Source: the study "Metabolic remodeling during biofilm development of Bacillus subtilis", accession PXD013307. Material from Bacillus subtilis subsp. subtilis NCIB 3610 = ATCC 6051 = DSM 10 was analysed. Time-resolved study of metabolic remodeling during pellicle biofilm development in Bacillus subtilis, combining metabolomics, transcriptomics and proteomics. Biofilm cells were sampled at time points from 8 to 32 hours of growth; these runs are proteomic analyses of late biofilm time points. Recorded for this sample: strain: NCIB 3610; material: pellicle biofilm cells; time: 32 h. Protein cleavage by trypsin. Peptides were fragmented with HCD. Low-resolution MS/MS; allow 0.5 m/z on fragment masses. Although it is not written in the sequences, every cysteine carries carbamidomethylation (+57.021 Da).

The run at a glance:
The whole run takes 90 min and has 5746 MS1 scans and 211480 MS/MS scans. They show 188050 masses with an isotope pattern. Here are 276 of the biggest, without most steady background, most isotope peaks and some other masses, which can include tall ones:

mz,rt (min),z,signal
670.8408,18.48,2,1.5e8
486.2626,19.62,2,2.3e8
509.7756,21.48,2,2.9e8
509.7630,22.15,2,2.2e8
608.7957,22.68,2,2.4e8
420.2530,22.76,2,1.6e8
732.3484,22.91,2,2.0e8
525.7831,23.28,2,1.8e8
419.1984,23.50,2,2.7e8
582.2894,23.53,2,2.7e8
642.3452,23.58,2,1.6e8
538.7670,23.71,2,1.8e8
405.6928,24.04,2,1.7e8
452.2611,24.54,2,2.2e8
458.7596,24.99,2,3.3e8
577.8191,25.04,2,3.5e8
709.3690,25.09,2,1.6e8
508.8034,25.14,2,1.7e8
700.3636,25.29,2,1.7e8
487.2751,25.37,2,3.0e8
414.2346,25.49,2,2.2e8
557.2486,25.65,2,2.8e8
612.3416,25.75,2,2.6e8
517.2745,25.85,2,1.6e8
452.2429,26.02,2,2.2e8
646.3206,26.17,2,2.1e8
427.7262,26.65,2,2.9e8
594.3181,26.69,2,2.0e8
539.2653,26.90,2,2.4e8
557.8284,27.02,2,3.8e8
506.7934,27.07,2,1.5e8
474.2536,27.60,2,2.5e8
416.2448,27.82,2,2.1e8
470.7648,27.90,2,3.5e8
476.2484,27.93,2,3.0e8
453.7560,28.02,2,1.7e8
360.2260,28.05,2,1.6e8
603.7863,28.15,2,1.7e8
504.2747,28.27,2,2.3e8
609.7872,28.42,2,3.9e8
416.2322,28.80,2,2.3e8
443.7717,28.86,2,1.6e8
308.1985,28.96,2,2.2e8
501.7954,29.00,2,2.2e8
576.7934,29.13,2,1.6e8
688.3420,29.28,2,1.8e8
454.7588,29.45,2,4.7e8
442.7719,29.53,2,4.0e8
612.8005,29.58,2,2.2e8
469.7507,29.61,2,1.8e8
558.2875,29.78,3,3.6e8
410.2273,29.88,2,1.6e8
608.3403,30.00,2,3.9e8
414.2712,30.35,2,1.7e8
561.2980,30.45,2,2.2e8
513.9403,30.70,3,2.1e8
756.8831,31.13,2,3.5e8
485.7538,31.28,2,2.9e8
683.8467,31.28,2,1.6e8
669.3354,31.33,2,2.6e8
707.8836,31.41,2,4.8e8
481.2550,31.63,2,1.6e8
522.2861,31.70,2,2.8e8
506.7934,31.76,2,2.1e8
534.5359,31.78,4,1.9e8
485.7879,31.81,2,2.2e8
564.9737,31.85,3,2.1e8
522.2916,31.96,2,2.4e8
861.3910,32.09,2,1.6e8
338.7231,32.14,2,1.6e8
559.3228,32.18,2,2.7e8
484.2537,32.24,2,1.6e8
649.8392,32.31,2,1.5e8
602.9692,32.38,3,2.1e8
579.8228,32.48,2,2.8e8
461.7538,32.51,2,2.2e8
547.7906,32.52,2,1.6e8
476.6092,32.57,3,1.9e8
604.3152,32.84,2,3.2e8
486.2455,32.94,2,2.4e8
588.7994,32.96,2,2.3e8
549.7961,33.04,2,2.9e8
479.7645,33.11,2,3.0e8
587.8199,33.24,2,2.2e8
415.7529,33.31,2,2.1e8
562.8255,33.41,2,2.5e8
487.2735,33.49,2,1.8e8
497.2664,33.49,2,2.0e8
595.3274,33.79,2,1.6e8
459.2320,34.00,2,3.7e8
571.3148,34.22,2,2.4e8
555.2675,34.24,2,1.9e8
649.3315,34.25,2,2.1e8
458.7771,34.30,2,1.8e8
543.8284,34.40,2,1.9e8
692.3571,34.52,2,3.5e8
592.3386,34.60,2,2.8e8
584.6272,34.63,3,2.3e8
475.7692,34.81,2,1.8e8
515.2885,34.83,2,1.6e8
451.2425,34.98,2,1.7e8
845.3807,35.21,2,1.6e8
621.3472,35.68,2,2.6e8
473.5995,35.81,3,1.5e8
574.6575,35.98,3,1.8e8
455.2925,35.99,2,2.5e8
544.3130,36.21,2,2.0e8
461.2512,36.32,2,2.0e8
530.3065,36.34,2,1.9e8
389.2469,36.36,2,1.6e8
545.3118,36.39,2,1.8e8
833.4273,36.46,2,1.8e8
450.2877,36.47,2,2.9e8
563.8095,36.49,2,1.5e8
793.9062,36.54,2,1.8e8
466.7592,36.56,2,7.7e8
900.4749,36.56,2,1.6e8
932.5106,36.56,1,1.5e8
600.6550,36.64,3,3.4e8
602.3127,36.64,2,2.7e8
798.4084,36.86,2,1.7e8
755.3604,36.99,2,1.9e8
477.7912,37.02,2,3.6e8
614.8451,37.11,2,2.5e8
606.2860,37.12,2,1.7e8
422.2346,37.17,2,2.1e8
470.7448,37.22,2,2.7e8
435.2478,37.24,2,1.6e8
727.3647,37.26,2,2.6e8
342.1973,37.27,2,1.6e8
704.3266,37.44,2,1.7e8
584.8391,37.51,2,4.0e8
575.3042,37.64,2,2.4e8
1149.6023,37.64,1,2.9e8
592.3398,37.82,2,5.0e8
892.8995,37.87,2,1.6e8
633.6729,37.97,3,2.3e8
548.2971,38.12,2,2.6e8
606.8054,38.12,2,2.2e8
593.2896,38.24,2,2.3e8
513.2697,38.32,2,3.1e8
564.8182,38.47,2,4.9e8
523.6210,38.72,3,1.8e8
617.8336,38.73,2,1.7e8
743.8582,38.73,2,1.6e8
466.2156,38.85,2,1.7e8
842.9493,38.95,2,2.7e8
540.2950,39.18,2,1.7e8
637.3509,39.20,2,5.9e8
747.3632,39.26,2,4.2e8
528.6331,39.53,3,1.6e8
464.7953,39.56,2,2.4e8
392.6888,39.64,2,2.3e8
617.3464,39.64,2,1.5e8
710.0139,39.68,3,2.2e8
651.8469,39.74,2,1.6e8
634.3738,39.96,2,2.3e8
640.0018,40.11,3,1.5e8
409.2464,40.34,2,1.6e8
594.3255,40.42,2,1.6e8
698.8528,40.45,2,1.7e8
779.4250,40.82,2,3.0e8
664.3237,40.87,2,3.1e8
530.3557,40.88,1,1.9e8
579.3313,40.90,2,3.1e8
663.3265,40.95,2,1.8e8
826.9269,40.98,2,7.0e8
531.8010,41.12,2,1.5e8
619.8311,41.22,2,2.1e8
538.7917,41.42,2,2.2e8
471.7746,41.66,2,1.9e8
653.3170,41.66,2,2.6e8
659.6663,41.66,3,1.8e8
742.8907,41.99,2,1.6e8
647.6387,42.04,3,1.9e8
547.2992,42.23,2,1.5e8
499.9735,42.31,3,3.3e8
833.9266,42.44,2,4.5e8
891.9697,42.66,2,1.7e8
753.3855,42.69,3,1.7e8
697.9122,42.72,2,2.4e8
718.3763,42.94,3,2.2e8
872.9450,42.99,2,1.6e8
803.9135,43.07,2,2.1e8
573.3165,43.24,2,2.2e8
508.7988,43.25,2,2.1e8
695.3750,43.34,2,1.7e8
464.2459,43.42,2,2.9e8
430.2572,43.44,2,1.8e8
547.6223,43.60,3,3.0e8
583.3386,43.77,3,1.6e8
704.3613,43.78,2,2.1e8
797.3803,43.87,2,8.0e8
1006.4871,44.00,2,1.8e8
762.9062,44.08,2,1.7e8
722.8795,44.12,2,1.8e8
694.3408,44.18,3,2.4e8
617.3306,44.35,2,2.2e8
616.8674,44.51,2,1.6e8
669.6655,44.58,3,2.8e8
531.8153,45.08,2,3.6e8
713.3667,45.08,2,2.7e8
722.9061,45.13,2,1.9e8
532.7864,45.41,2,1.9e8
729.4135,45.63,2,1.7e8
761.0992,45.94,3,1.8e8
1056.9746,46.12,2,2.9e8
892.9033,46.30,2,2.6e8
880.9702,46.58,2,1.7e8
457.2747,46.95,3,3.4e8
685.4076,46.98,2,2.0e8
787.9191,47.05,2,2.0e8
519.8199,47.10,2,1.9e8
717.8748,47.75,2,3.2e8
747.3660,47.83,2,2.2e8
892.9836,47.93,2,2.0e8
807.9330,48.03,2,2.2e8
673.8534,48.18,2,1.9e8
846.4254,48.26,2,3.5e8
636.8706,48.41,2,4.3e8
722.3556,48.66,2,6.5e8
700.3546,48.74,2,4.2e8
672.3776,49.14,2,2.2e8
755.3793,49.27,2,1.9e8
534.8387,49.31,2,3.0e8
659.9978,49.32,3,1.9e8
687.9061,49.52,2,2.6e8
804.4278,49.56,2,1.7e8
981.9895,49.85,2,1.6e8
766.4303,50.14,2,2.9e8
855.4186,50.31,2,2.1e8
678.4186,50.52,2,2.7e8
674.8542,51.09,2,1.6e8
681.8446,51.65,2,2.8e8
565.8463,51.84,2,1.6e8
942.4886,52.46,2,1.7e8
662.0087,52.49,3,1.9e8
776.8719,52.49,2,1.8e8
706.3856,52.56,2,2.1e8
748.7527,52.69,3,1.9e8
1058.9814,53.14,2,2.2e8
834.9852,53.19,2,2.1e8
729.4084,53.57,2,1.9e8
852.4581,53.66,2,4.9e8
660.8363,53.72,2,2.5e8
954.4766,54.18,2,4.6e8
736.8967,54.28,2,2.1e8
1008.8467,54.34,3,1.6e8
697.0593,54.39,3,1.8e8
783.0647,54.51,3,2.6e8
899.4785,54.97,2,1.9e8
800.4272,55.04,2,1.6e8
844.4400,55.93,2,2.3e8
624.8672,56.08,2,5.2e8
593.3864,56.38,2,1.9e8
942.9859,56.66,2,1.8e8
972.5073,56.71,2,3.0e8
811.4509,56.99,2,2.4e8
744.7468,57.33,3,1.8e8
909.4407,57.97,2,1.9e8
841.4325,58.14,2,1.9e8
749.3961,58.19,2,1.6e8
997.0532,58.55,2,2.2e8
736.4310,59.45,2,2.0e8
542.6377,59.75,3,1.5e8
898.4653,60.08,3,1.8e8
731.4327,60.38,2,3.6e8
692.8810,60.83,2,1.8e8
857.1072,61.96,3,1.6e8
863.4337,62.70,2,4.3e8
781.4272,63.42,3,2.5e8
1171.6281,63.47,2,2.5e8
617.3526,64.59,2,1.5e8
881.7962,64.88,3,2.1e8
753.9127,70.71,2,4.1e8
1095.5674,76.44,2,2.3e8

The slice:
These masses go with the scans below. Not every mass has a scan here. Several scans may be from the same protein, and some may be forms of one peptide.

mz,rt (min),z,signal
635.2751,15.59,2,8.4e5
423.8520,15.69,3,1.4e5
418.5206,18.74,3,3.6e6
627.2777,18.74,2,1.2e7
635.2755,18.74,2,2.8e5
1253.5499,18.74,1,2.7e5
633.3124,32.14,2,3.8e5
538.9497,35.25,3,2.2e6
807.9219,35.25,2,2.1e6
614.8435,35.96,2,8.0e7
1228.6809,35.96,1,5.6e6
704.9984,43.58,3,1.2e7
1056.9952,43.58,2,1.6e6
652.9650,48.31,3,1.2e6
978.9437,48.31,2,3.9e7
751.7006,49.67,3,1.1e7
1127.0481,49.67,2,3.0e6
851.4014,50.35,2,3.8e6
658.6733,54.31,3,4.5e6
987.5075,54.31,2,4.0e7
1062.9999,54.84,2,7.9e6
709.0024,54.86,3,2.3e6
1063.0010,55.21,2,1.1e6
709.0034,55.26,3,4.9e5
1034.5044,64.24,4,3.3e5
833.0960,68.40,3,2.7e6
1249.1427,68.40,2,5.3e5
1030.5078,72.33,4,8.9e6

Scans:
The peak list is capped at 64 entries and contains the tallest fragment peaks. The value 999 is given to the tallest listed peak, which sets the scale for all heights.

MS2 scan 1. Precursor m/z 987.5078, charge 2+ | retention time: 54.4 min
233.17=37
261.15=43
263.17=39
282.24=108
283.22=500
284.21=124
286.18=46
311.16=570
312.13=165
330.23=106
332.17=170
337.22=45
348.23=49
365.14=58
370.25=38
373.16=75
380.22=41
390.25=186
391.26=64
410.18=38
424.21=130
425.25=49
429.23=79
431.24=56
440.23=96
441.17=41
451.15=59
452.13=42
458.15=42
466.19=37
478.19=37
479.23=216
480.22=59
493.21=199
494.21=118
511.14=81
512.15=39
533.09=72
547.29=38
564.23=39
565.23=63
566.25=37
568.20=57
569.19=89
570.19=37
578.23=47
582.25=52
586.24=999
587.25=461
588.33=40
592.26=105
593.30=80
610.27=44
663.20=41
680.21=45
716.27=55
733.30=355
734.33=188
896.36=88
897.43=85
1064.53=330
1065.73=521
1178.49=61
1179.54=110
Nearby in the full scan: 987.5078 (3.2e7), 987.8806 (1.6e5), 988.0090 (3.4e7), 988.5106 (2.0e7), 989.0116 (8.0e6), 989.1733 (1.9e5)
Proposed peptide: YFLSVVSNPAYFPVNEK (99%)
Identified fragments: 586.24 [y5], 311.16 [b2], 283.22 [a2], 587.25 [y5 M+1], 733.30 [y6], 1064.53 [y9], 493.21 [b4-H2O], 734.33 [y6 M+1], 390.25 [y3], 424.21 [b3], 592.26 [b5-H2O], 569.19 [y5-NH3], 896.36 [y7], 511.14 [b4], 373.16 [y3-NH3], 391.26 [y3 M+1], 1178.49 [y10], 568.20 [y5-H2O], 716.27 [y6-NH3], 582.25 [a5], 425.25 [b3 M+1], 610.27 [b5], 570.19 [y5-NH3 M+1]

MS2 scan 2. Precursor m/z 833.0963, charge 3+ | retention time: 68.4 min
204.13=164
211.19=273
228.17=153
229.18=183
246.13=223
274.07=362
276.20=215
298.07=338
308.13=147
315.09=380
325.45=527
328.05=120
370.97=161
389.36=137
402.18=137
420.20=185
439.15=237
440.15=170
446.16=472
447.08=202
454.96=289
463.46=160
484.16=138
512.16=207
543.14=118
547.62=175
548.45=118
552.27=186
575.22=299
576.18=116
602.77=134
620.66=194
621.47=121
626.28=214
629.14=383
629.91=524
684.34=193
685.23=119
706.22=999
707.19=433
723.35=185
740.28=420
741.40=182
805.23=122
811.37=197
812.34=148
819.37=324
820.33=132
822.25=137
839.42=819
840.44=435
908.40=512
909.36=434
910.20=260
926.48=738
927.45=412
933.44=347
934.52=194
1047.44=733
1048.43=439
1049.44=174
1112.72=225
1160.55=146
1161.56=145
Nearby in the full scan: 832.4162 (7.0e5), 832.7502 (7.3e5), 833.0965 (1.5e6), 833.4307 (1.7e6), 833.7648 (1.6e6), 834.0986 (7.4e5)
Proposed peptide: PPIGFNNVSWQPLNNIMEGLTR (99%)
Identified fragments: 706.22 [y6], 839.42 [b8], 926.48 [b9], 1047.44 [y9], 908.40 [b9-H2O], 446.16 [y4], 1048.43 [y9 M+1], 840.44 [b8 M+1], 707.19 [y6 M+1], 740.28 [b7], 927.45 [b9 M+1], 629.14 [y11++], 933.44 [y8], 819.37 [y7], 575.22 [y5], 276.20 [y2], 626.28 [b6], 512.16 [b5], 811.37 [a8], 934.52 [y8 M+1], 741.40 [b7 M+1], 308.13 [b3], 1160.55 [y10], 820.33 [y7 M+1], 576.18 [y5 M+1]

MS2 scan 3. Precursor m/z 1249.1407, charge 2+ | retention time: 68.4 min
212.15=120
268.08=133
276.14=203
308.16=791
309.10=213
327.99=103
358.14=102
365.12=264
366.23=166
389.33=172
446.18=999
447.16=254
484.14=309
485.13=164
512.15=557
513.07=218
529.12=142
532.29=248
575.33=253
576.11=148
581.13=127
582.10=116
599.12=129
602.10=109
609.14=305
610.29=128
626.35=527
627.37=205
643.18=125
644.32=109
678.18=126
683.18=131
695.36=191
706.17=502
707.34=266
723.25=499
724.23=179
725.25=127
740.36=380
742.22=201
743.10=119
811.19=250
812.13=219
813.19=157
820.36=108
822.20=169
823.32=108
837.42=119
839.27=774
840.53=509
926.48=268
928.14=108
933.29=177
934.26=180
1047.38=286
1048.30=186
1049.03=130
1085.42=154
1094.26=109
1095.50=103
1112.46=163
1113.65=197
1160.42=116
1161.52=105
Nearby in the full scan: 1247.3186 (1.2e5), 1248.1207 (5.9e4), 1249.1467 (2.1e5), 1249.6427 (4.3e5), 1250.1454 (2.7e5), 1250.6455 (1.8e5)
The same neutral mass as scan 2, at another charge and at about the same time. The peaks in common include scan 2's b9, y2, y4, y5, y6, y8, y9 and y10.
Proposed peptide: PPIGFNNVSWQPLNNIMEGLTR (99%)
Identified fragments: 446.18 [y4], 308.16 [b3], 839.27 [b8], 512.15 [b5], 626.35 [b6], 706.17 [y6], 723.25 [b7-NH3], 740.36 [b7], 484.14 [a5], 609.14 [b6-NH3], 1047.38 [y9], 926.48 [b9], 707.34 [y6 M+1], 365.12 [b4], 447.16 [y4 M+1], 575.33 [y5], 513.07 [b5 M+1], 627.37 [b6 M+1], 276.14 [y2], 1048.30 [y9 M+1], 724.23 [b7-NH3 M+1], 933.29 [y8], 389.33 [y3], 1112.46 [b10], 610.29 [b6-NH3 M+1], 1160.42 [y10], 1161.52 [y10 M+1]

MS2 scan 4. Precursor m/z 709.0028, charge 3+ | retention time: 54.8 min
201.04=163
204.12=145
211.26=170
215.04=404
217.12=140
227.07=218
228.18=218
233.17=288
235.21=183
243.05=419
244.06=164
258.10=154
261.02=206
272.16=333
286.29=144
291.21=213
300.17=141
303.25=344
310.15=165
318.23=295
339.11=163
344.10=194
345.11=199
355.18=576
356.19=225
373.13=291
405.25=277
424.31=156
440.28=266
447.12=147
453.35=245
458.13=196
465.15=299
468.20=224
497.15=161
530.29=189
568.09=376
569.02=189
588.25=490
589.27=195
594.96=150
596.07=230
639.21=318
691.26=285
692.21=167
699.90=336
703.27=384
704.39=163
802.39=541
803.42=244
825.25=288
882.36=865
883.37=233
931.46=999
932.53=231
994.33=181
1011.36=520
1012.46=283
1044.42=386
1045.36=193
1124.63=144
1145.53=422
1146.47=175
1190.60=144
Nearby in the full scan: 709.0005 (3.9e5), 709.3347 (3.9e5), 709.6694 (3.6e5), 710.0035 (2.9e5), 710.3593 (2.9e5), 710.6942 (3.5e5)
Proposed peptide: GASSAFLGYFIEGGEAYNSGK (99%)
Identified fragments: 882.36 [y9], 1011.36 [y10], 703.27 [p-H2O+++], 568.09 [y5], 639.21 [y6], 825.25 [y8], 691.26 [b8], 1012.46 [y10 M+1], 405.25 [y4], 883.37 [y9 M+1], 291.21 [y3], 569.02 [y5 M+1], 994.33 [y10-NH3], 692.21 [b8 M+1], 204.12 [y2]

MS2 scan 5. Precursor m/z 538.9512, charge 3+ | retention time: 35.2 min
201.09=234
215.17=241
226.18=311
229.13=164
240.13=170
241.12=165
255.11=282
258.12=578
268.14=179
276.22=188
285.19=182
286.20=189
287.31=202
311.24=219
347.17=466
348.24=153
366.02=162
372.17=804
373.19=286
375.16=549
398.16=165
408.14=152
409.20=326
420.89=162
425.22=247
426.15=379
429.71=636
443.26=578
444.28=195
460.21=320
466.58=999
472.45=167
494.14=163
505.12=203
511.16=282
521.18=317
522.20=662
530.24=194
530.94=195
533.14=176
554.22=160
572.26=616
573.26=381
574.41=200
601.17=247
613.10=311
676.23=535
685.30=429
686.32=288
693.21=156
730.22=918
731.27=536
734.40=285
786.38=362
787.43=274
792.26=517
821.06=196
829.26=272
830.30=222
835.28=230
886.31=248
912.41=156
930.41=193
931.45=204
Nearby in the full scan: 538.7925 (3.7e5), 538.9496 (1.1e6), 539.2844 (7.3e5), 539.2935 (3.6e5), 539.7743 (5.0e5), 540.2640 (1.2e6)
Proposed peptide: DDRTLEVTLEAPQK (99%)
Identified fragments: 730.22 [b6], 372.17 [y3], 522.20 [b9++], 572.26 [y5], 443.26 [y4], 731.27 [b6 M+1], 685.30 [y6], 786.38 [y7], 373.19 [y3 M+1], 601.17 [b5], 425.22 [y4-H2O], 444.28 [y4 M+1], 930.41 [b8], 533.14 [p-H2O+++], 554.22 [y5-H2O], 912.41 [b8-H2O]

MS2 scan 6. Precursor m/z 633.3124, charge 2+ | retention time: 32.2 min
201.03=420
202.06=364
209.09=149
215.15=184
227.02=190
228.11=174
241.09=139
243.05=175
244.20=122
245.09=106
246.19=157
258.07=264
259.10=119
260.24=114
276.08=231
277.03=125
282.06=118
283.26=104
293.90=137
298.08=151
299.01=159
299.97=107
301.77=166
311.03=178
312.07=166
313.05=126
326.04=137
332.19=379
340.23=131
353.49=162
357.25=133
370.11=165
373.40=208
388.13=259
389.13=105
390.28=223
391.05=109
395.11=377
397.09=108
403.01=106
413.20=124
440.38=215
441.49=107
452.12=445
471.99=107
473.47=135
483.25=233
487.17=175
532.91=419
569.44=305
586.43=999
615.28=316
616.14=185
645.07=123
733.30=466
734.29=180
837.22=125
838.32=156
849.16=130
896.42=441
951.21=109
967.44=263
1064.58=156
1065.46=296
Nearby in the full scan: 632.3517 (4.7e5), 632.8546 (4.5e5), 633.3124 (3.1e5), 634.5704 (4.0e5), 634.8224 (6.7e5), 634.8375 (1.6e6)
Against scan 1, this peptide measures about 708.39 Da lighter. Recurring here: that scan's y3, y5, y6, y7 and y9.
Proposed peptide: SNPAYFPVNEK (99%)
Identified fragments: 586.43 [y5], 733.30 [y6], 896.42 [y7], 532.91 [y9++], 258.07 [y2-H2O], 967.44 [y8], 276.08 [y2], 390.28 [y3], 734.29 [y6 M+1], 370.11 [b4], 299.01 [b3], 1064.58 [y9], 282.06 [b3-NH3]

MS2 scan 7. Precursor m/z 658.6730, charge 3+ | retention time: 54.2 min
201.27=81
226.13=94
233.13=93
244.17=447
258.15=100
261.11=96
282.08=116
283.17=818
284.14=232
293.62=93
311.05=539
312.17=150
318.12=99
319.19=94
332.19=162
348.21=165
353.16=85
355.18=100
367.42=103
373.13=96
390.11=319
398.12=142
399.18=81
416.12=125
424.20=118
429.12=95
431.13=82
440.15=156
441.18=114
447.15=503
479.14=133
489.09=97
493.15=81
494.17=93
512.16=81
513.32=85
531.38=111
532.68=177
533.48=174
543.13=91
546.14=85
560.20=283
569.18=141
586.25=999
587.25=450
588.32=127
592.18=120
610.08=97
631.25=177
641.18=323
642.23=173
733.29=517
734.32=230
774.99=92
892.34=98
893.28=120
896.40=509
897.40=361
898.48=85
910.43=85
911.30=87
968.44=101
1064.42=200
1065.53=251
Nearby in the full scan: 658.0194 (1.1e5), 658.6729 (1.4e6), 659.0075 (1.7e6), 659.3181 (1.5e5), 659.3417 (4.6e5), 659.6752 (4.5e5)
The same neutral mass as scan 1, in a different charge state and at about the same time. The peaks in common include that scan's b2, b3, y3, y5, y6, y7 and y9.
Proposed peptide: YFLSVVSNPAYFPVNEK (99%)
Identified fragments: 586.25 [y5], 283.17 [a2], 311.05 [b2], 733.29 [y6], 896.40 [y7], 587.25 [y5 M+1], 897.40 [y7 M+1], 390.11 [y3], 734.32 [y6 M+1], 1064.42 [y9], 532.68 [y9++], 569.18 [y5-NH3], 424.20 [b3], 892.34 [b8-H2O], 489.09 [y4], 373.13 [y3-NH3], 293.62 [y5++], 910.43 [b8], 493.15 [b4-H2O]

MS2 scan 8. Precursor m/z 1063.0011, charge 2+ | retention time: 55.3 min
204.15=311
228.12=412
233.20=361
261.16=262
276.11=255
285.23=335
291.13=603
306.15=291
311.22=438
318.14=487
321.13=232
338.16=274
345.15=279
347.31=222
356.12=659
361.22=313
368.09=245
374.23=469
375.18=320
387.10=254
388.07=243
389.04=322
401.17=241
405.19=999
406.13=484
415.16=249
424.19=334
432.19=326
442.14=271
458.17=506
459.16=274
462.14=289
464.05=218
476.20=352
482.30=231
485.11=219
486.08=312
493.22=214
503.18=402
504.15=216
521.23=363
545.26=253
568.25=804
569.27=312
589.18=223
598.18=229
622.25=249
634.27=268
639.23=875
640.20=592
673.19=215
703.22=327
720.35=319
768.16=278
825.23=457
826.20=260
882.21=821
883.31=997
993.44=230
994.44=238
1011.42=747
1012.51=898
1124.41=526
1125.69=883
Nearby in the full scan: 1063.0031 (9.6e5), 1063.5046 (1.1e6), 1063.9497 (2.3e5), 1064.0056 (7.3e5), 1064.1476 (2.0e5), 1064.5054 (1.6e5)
The same neutral mass as scan 4, at another charge. The peaks in common include scan 4's y2, y3, y4, y5, y6, y8 and y10.
Proposed peptide: GASSAFLGYFIEGGEAYNSGK (99%)
Identified fragments: 405.19 [y4], 639.23 [y6], 568.25 [y5], 1011.42 [y10], 356.12 [b5-H2O], 291.13 [y3], 1124.41 [y11], 374.23 [b5], 825.23 [y8], 503.18 [b6-H2O], 521.23 [b6], 569.27 [y5 M+1], 204.15 [y2], 634.27 [b7], 826.20 [y8 M+1], 387.10 [y4-H2O], 622.25 [y6-NH3], 994.44 [y10-NH3], 993.44 [y10-H2O], 493.22 [a6]

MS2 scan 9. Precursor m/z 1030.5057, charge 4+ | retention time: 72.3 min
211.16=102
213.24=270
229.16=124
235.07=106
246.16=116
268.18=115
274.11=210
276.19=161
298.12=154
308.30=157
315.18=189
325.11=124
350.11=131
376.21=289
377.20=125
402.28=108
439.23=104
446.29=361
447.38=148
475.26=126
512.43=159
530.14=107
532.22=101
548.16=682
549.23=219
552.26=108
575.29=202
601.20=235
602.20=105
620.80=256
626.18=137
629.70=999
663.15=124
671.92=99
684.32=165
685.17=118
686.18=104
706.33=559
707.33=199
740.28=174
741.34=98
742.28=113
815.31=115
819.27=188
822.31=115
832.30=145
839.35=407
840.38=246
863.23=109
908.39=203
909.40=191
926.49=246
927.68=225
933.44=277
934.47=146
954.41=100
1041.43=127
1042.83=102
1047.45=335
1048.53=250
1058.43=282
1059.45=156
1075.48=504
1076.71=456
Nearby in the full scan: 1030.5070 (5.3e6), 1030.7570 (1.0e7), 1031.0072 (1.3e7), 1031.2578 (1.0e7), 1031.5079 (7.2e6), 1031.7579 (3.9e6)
Against scan 2, this peptide measures about 1621.73 Da heavier. Shared peaks include that scan's y2, y4, y5, y6, y7, y8 and y9.
Proposed peptide: VLYVNNENEPTSFDPPIGFNNVSWQPLNNIMEGLTR (90%)
Identified fragments: 706.33 [y6], 1075.48 [b9], 446.29 [y4], 1047.45 [y9], 376.21 [b3], 933.44 [y8], 1048.53 [y9 M+1], 575.29 [y5], 707.33 [y6 M+1], 819.27 [y7], 276.19 [y2], 447.38 [y4 M+1], 934.47 [y8 M+1], 832.30 [b7], 475.26 [b4]

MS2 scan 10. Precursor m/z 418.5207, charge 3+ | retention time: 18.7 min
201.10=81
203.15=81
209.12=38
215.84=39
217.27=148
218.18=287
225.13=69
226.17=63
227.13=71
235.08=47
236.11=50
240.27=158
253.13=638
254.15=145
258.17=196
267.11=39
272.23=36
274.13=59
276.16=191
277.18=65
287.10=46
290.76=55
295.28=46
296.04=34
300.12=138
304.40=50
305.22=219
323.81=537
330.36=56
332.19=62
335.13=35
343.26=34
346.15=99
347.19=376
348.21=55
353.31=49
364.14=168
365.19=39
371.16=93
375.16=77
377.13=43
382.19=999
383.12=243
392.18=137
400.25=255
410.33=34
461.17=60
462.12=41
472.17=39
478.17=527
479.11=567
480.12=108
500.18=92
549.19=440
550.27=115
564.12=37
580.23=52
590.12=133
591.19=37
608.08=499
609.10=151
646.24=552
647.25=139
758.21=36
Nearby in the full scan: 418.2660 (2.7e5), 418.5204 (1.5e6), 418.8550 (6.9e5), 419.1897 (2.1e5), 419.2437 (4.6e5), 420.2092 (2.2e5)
Proposed peptide: DHEPEPAMAEK (99%)
Identified fragments: 382.19 [b3], 253.13 [b2], 479.11 [b4], 646.24 [y6], 323.81 [y6++], 478.17 [y4], 608.08 [b5], 549.19 [y5], 347.19 [y3], 383.12 [b3 M+1], 258.17 [y2-H2O], 276.16 [y2], 364.14 [b3-H2O], 240.27 [b4++], 609.10 [b5 M+1], 647.25 [y6 M+1], 590.12 [b5-H2O], 550.27 [y5 M+1], 480.12 [b4 M+1], 225.13 [a2], 365.19 [b3-H2O M+1], 591.19 [b5-H2O M+1]

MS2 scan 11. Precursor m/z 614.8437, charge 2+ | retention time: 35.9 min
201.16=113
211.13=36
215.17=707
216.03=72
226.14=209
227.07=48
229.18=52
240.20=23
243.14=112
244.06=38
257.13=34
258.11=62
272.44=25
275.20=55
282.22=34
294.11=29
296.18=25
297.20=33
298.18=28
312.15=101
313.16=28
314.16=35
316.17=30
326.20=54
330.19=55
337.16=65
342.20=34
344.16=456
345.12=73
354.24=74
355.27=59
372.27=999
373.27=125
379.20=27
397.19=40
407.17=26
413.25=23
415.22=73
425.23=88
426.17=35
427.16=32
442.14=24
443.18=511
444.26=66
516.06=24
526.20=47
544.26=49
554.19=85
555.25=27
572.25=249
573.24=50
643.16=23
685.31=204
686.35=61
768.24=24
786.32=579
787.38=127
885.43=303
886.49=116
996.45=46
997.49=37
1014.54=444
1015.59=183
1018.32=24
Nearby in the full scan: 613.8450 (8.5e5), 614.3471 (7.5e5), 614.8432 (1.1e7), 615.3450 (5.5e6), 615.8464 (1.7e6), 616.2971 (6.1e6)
Compared with scan 5, this peptide measures about 386.16 Da lighter. Shared peaks include that scan's y3, y5, y6 and y7. Shifted by that mass: scan 5's b5 to 215.17 (b2 here), b6 to 344.16 (b3 here), b8 to 544.26 (b5 here).
Proposed peptide: TLEVTLEAPQK (99%)
Identified fragments: 372.27 [y3], 215.17 [b2], 786.32 [y7], 443.18 [y4 or b4], 344.16 [b3], 1014.54 [y9], 885.43 [y8], 572.25 [y5], 685.31 [y6], 1015.59 [y9 M+1], 787.38 [y7 M+1], 373.27 [y3 M+1], 886.49 [y8 M+1], 425.23 [y4-H2O or b4-H2O], 554.19 [y5-H2O], 354.24 [y3-H2O], 415.22 [a4], 258.11 [y2-NH3], 686.35 [y6 M+1], 275.20 [y2], 326.20 [b3-H2O], 573.24 [y5 M+1], 544.26 [b5], 526.20 [b5-H2O], 996.45 [y9-H2O], 257.13 [y2-H2O], 316.17 [a3]

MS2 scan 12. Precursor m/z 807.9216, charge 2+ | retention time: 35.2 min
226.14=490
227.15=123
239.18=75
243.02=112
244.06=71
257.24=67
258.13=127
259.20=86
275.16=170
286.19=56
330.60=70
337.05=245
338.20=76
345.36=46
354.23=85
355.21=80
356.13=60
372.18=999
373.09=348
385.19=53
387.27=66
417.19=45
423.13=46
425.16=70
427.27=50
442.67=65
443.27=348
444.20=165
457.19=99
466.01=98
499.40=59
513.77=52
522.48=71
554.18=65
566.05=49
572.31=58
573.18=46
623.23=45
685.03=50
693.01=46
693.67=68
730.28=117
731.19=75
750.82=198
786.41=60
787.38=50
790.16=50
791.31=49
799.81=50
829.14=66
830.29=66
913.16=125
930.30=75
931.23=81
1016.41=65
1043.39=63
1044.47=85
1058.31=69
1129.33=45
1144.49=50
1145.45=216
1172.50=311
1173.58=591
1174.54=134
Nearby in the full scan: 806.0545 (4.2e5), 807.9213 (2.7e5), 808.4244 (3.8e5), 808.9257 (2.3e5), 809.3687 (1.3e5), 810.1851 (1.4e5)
The same neutral mass as scan 5, in a different charge state and at about the same time. Recurring here: that scan's b6, b8, y3, y4, y5 and y7.
Proposed peptide: DDRTLEVTLEAPQK (99%)
Identified fragments: 372.18 [y3], 373.09 [y3 M+1], 443.27 [y4], 1172.50 [b10], 750.82 [y13++], 275.16 [y2], 258.13 [y2-NH3], 730.28 [b6], 354.23 [y3-H2O], 930.30 [b8], 425.16 [y4-H2O], 387.27 [b3], 554.18 [y5-H2O], 1043.39 [b9], 786.41 [y7], 572.31 [y5], 693.01 [y12++]

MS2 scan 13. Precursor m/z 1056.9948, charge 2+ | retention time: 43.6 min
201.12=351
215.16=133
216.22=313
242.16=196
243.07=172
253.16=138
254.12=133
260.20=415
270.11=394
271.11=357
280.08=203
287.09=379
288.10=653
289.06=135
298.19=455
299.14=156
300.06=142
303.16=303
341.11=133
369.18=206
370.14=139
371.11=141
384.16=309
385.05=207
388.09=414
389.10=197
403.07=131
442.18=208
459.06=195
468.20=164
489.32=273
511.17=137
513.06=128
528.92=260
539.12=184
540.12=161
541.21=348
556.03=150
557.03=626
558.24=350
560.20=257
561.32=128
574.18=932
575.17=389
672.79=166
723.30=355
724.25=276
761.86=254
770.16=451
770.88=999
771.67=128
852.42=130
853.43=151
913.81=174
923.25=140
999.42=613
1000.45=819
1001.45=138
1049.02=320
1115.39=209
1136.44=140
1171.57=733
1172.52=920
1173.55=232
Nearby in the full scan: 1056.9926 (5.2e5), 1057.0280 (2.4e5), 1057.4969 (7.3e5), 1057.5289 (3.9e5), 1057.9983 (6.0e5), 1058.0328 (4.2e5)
Proposed peptide: WTNGDPVTAGDFEYAWKR (99%)
Identified fragments: 770.88 [y13++], 574.18 [b5], 1171.57 [y9], 288.10 [b2], 999.42 [y7 or b10], 260.20 [a2], 270.11 [b2-H2O], 575.17 [b5 M+1], 723.30 [y5], 384.16 [b3-H2O], 303.16 [y2], 489.32 [y3], 560.20 [y4], 442.18 [b4-NH3], 459.06 [b4], 853.43 [b8-H2O], 852.42 [y6], 561.32 [y4 M+1]

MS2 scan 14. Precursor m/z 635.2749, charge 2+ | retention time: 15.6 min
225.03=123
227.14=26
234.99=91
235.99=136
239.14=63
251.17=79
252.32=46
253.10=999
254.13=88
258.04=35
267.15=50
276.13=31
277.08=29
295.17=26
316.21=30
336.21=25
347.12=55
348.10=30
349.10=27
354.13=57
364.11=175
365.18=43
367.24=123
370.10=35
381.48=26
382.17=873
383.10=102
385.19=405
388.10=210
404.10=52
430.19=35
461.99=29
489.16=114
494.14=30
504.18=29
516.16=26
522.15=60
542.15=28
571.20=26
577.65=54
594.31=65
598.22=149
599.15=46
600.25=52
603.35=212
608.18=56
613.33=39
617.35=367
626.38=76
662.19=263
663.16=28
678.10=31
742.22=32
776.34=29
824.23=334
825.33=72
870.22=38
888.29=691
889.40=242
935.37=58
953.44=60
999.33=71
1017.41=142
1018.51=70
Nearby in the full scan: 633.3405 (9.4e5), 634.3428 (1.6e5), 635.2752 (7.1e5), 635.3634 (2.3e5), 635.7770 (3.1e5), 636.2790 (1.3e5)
Relative to scan 10, the neutral mass is about 15.99 Da heavier. Shared peaks include that scan's b2, b3, b5, y2 and y3. Moved by the same mass: that scan's y4 to 494.14, y6 to 662.19.
Proposed peptide: DHEPEPAM[Oxidation]AEK (99%)
Identified fragments: 253.10 [b2], 382.17 [b3], 888.29 [y8], 662.19 [y6], 889.40 [y8 M+1], 364.11 [b3-H2O], 1017.41 [y9], 235.99 [b2-NH3], 225.03 [a2], 383.10 [b3 M+1], 234.99 [b2-H2O], 999.33 [y9-H2O], 1018.51 [y9 M+1], 354.13 [a3], 608.18 [b5], 347.12 [y3], 365.18 [b3-H2O M+1], 258.04 [y2-H2O], 276.13 [y2], 494.14 [y4], 776.34 [b7], 663.16 [y6 M+1]

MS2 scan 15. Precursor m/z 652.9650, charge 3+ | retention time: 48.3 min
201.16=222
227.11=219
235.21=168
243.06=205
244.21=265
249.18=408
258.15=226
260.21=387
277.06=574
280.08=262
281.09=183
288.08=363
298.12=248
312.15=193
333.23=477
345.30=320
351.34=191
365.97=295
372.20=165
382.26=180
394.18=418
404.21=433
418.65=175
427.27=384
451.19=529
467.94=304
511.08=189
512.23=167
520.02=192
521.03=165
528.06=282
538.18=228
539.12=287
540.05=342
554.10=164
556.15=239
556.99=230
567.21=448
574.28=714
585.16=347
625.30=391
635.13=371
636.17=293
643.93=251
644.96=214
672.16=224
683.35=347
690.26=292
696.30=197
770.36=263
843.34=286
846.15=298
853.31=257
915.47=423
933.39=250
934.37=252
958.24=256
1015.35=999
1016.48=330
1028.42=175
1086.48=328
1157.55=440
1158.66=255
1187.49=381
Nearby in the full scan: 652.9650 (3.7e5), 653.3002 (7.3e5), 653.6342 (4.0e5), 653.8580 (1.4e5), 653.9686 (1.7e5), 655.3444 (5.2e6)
Against scan 13, the neutral mass is about 156.10 Da lighter. Recurring here: that scan's b2 and b5. Moved by the same mass: that scan's y3 to 333.23 (y2 here), y4 to 404.21 (y3 here), y5 to 567.21 (y4 here), y6 to 696.30 (y5 here), y9 to 1015.35 (y8 here).
Proposed peptide: WTNGDPVTAGDFEYAWK (99%)
Identified fragments: 1015.35 [y8], 574.28 [b5], 333.23 [y2], 567.21 [y4], 404.21 [y3], 260.21 [a2], 427.27 [b8-H2O++], 1187.49 [y10], 288.08 [b2], 1016.48 [y8 M+1], 1086.48 [y9], 843.34 [y6], 770.36 [b7], 853.31 [b8-H2O], 643.93 [y11++], 556.15 [b5-H2O], 696.30 [y5]

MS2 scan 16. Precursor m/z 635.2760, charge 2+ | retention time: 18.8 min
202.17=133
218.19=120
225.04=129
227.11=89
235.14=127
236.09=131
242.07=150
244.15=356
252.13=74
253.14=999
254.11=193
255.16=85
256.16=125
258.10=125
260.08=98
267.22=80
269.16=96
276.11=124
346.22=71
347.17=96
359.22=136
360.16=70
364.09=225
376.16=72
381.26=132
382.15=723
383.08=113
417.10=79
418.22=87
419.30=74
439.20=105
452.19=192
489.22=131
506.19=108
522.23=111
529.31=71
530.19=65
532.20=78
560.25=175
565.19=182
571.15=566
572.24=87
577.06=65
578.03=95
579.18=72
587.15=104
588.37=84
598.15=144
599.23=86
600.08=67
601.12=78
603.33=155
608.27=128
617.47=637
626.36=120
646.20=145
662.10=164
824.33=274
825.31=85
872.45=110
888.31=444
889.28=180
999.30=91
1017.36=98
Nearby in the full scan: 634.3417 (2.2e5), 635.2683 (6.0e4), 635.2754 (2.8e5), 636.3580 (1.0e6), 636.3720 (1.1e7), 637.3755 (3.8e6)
Same precursor as scan 14, but 3 min later. The peaks in common include scan 14's b2, b3, b5, y2, y3, y6, y8 and y9.
Proposed peptide: DHEPEPAM[Oxidation]AEK (99%)
Identified fragments: 253.14 [b2], 382.15 [b3], 888.31 [y8], 364.09 [b3-H2O], 565.19 [y5], 889.28 [y8 M+1], 662.10 [y6], 225.04 [a2], 608.27 [b5], 235.14 [b2-H2O], 258.10 [y2-H2O], 276.11 [y2], 626.36 [p-H2O++], 383.08 [b3 M+1], 1017.36 [y9], 347.17 [y3], 578.03 [y10++]

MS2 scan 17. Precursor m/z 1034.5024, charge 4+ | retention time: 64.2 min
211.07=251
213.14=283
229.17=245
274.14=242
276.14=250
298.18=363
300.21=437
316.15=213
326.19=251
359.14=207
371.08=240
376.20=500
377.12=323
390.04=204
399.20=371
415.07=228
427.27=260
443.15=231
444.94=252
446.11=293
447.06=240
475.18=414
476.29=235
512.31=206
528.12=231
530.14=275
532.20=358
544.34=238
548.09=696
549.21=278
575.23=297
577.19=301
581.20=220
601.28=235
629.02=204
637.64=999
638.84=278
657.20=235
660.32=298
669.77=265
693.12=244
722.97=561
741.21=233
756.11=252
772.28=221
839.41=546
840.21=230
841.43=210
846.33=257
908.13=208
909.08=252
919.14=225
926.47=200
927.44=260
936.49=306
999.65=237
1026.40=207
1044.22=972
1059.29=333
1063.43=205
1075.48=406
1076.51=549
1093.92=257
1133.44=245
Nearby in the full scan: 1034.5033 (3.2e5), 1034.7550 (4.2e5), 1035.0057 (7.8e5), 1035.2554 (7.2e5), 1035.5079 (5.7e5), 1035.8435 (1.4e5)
Against scan 9, the neutral mass is about 15.99 Da heavier. The peaks in common include scan 9's b3, b9, y2, y4 and y5. Shifted by that mass: that scan's y9 to 1063.43.
Proposed peptide: VLYVNNENEPTSFDPPIGFNNVSWQPLNNIM[Oxidation]EGLTR (90%)
Identified fragments: 376.20 [b3], 475.18 [b4 or y8++], 1075.48 [b9], 532.20 [y9++], 575.23 [y5], 446.11 [y4], 213.14 [b2], 276.14 [y2], 1063.43 [y9]

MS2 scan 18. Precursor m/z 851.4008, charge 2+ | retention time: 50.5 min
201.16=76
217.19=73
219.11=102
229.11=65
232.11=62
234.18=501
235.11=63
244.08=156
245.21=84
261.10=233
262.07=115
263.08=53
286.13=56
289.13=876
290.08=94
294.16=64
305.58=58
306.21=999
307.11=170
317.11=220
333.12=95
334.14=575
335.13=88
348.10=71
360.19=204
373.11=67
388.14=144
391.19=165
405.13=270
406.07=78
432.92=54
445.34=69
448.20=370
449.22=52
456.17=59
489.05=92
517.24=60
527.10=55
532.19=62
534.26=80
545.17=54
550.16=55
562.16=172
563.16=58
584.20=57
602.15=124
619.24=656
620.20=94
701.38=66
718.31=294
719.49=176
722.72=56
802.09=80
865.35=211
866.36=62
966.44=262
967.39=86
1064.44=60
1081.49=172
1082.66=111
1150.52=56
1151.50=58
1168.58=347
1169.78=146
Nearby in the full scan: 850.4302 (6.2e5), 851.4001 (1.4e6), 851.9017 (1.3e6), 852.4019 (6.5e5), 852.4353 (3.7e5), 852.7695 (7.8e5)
Proposed peptide: WFAESDTFVGNGPFK (99%)
Identified fragments: 306.21 [a2], 619.24 [y6], 334.14 [b2], 448.20 [y4], 1168.58 [y11], 718.31 [y7], 405.13 [b3], 966.44 [y9], 317.11 [b2-NH3], 865.35 [y8], 719.49 [y7 M+1], 1081.49 [y10], 562.16 [y5], 391.19 [y3], 388.14 [b3-NH3], 602.15 [y6-NH3], 1082.66 [y10 M+1], 620.20 [y6 M+1], 967.39 [y9 M+1], 534.26 [b4], 406.07 [b3 M+1], 373.11 [y3-H2O], 701.38 [y7-NH3], 294.16 [y2], 532.19 [y10-H2O++], 866.36 [y8 M+1], 1064.44 [y10-NH3], 1151.50 [y11-NH3], 563.16 [y5 M+1], 1150.52 [y11-H2O], 545.17 [y5-NH3], 449.22 [y4 M+1]

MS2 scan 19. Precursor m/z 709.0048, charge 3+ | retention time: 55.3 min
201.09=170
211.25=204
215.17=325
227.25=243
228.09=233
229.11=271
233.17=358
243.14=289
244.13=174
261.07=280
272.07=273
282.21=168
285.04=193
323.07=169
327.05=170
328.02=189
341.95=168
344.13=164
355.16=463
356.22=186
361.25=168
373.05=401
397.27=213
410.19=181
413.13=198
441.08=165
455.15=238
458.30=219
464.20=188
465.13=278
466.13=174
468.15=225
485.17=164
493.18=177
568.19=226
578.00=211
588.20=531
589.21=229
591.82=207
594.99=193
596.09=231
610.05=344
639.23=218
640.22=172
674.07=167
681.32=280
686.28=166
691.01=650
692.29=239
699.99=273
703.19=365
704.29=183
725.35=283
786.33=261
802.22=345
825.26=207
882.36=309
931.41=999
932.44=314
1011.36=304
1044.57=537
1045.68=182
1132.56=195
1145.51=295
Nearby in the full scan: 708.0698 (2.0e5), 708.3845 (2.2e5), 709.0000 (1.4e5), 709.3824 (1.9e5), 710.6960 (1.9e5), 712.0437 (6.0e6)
The same neutral mass as scan 8, in a different charge state and at about the same time. Recurring here: scan 8's y5, y6, y8 and y10.
Proposed peptide: GASSAFLGYFIEGGEAYNSGK (90%)
Identified fragments: 703.19 [p-H2O+++], 882.36 [y9], 1011.36 [y10], 568.19 [y5], 639.23 [y6], 825.26 [y8], 413.13 [y8++], 285.04 [b4-H2O or y5++]

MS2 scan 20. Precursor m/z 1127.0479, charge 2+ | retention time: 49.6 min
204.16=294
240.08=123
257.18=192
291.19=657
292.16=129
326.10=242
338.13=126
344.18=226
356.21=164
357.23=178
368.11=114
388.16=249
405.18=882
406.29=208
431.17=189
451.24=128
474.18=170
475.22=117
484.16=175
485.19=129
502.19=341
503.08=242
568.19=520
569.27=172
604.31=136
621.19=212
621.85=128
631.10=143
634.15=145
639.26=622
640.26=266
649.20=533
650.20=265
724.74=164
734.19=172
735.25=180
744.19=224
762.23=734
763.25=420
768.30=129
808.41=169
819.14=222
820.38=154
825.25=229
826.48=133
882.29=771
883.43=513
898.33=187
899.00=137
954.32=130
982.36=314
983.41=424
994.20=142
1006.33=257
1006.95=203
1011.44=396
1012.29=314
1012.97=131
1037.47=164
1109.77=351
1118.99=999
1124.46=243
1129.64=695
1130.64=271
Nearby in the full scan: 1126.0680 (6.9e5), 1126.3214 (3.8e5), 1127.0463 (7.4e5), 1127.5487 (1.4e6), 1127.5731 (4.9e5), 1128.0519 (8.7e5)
Relative to scan 19, this peptide measures about 128.09 Da heavier. Shared peaks include that scan's y5, y6, y8, y9 and y10.
Proposed peptide: KGASSAFLGYFIEGGEAYNSGK (99%)
Identified fragments: 1118.99 [p-NH3++], 405.18 [y4], 882.29 [y9], 762.23 [b8], 1129.64 [b11], 291.19 [y3], 639.26 [y6], 649.20 [b7], 568.19 [y5], 883.43 [y9 M+1], 763.25 [b8 M+1], 1011.44 [y10], 502.19 [b6], 1012.29 [y10 M+1], 982.36 [b10], 204.16 [y2], 1130.64 [b11 M+1], 640.26 [y6 M+1], 650.20 [b7 M+1], 388.16 [y4-NH3], 1124.46 [y11], 326.10 [b4-H2O], 825.25 [y8], 344.18 [b4], 819.14 [b9], 621.19 [a7 or y6-H2O], 406.29 [y4 M+1], 257.18 [b3], 431.17 [b5], 484.16 [b6-H2O], 569.27 [y5 M+1], 474.18 [a6], 954.32 [a10], 768.30 [y7], 240.08 [b3-NH3]

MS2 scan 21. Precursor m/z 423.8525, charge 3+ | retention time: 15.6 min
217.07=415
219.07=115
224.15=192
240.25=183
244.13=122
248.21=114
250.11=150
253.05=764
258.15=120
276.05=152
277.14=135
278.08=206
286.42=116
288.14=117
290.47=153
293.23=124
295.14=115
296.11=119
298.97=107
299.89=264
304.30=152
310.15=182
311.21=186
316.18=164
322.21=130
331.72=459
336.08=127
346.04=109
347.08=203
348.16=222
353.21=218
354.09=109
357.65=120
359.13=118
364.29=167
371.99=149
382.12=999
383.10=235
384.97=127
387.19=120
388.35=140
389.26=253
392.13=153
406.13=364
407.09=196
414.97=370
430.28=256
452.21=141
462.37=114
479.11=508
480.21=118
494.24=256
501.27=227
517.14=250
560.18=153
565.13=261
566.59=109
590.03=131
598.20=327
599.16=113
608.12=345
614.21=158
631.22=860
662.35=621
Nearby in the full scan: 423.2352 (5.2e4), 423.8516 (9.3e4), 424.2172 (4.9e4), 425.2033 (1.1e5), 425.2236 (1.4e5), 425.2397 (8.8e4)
The same neutral mass as scan 14, in a different charge state and at about the same time. Recurring here: that scan's b2, b3, b5, y2, y3, y4 and y6.
Proposed peptide: DHEPEPAM[Oxidation]AEK (99%)
Identified fragments: 382.12 [b3], 253.05 [b2], 662.35 [y6], 479.11 [b4], 331.72 [y6++], 608.12 [b5], 565.13 [y5], 494.24 [y4], 383.10 [b3 M+1], 353.21 [b6++], 347.08 [y3], 276.05 [y2], 480.21 [b4 M+1], 462.37 [b8++]

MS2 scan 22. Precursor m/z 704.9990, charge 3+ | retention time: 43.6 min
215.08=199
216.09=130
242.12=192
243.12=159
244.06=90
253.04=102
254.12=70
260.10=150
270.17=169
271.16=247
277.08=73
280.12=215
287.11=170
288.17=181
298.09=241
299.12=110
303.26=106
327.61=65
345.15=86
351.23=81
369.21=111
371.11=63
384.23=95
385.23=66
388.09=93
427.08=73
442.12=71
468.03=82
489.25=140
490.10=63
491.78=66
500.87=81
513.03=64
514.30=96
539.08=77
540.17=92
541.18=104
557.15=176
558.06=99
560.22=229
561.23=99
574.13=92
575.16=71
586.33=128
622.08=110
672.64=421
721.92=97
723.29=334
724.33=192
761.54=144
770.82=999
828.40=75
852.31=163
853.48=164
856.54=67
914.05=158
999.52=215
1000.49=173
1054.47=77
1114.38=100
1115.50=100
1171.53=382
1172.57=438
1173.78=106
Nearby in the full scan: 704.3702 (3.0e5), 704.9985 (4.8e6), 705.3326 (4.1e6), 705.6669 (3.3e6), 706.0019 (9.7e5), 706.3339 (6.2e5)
The same neutral mass as scan 13, in a different charge state and at about the same time. The peaks in common include scan 13's b5, y2, y3, y4, y5, y6, y9 and y13++.
Proposed peptide: WTNGDPVTAGDFEYAWKR (99%)
Identified fragments: 770.82 [y13++], 672.64 [y11++], 1171.53 [y9], 723.29 [y5], 560.22 [y4], 999.52 [y7 or b10], 724.33 [y5 M+1], 288.17 [b2], 557.15 [b5-NH3], 270.17 [b2-H2O], 852.31 [y6], 260.10 [a2], 761.54 [y13-H2O++], 489.25 [y3], 586.33 [y9++], 622.08 [y10++], 303.26 [y2], 1114.38 [b11 or y8], 561.23 [y4 M+1], 721.92 [y12++], 384.23 [b3-H2O], 574.13 [b5], 442.12 [b4-NH3], 856.54 [y15++], 490.10 [y3 M+1]

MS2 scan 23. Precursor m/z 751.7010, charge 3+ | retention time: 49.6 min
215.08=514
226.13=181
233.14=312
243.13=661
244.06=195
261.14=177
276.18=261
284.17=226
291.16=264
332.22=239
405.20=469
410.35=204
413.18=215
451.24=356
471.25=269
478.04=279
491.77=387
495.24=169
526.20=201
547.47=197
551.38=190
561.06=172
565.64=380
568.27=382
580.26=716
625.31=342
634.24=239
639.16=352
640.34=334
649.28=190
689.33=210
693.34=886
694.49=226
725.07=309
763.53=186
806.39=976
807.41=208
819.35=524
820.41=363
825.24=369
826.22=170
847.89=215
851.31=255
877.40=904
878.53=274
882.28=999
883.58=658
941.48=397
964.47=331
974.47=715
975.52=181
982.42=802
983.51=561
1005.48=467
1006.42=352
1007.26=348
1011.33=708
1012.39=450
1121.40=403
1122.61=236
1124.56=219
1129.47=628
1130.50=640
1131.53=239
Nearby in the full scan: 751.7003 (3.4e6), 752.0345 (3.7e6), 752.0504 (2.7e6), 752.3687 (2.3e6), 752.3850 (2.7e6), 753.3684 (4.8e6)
The same neutral mass as scan 20, in a different charge state and at about the same time. Recurring here: that scan's y3, y4, y5, y6, y8, y9, y10 and y11.
Proposed peptide: KGASSAFLGYFIEGGEAYNSGK (99%)
Identified fragments: 882.28 [y9], 982.42 [b10], 1011.33 [y10], 1129.47 [b11], 983.51 [b10 M+1], 819.35 [b9], 405.20 [y4], 1012.39 [y10 M+1], 491.77 [b10++], 568.27 [y5], 565.64 [b11++], 825.24 [y8], 639.16 [y6], 291.16 [y3], 1124.56 [y11], 413.18 [b5-H2O or y8++], 410.35 [b9++], 649.28 [b7], 826.22 [y8 M+1]

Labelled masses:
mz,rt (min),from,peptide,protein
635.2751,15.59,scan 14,DHEPEPAM[Oxidation]AEK,dppE
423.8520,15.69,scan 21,DHEPEPAM[Oxidation]AEK,dppE
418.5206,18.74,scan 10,DHEPEPAMAEK,dppE
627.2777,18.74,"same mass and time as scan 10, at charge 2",DHEPEPAMAEK,dppE
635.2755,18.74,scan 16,DHEPEPAM[Oxidation]AEK,dppE
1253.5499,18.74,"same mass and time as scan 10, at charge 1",DHEPEPAMAEK,dppE
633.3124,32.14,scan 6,SNPAYFPVNEK,dppE
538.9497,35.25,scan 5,DDRTLEVTLEAPQK,dppE
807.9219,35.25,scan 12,DDRTLEVTLEAPQK,dppE
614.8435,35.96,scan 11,TLEVTLEAPQK,dppE
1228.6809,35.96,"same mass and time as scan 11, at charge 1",TLEVTLEAPQK,dppE
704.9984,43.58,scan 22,WTNGDPVTAGDFEYAWKR,dppE
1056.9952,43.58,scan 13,WTNGDPVTAGDFEYAWKR,dppE
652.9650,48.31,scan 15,WTNGDPVTAGDFEYAWK,dppE
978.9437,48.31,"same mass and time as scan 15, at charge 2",WTNGDPVTAGDFEYAWK,dppE
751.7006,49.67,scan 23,KGASSAFLGYFIEGGEAYNSGK,dppE
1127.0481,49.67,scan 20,KGASSAFLGYFIEGGEAYNSGK,dppE
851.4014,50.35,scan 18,WFAESDTFVGNGPFK,dppE
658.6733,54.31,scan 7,YFLSVVSNPAYFPVNEK,dppE
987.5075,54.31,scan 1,YFLSVVSNPAYFPVNEK,dppE
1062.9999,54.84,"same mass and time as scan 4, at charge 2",GASSAFLGYFIEGGEAYNSGK,dppE
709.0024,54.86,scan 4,GASSAFLGYFIEGGEAYNSGK,dppE
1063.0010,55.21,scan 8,GASSAFLGYFIEGGEAYNSGK,dppE
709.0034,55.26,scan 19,GASSAFLGYFIEGGEAYNSGK,dppE
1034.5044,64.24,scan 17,VLYVNNENEPTSFDPPIGFNNVSWQPLNNIM[Oxidation]EGLTR,dppE
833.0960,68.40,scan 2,PPIGFNNVSWQPLNNIMEGLTR,dppE
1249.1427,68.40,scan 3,PPIGFNNVSWQPLNNIMEGLTR,dppE
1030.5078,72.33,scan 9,VLYVNNENEPTSFDPPIGFNNVSWQPLNNIMEGLTR,dppE

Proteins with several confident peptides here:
- Scans 1, 2, 3, 4, 5, 6, 7, 8, 9, 10, 11, 12, 13, 14, 15, 16, 17, 18, 19, 20, 21, 22 and 23: 12 peptides of Dipeptide-binding protein DppE (dppE, P26906). These scans cover residues 45-80, 84-94, 114-131, 137-158, 170-200 and 208-222 of its 543 residues.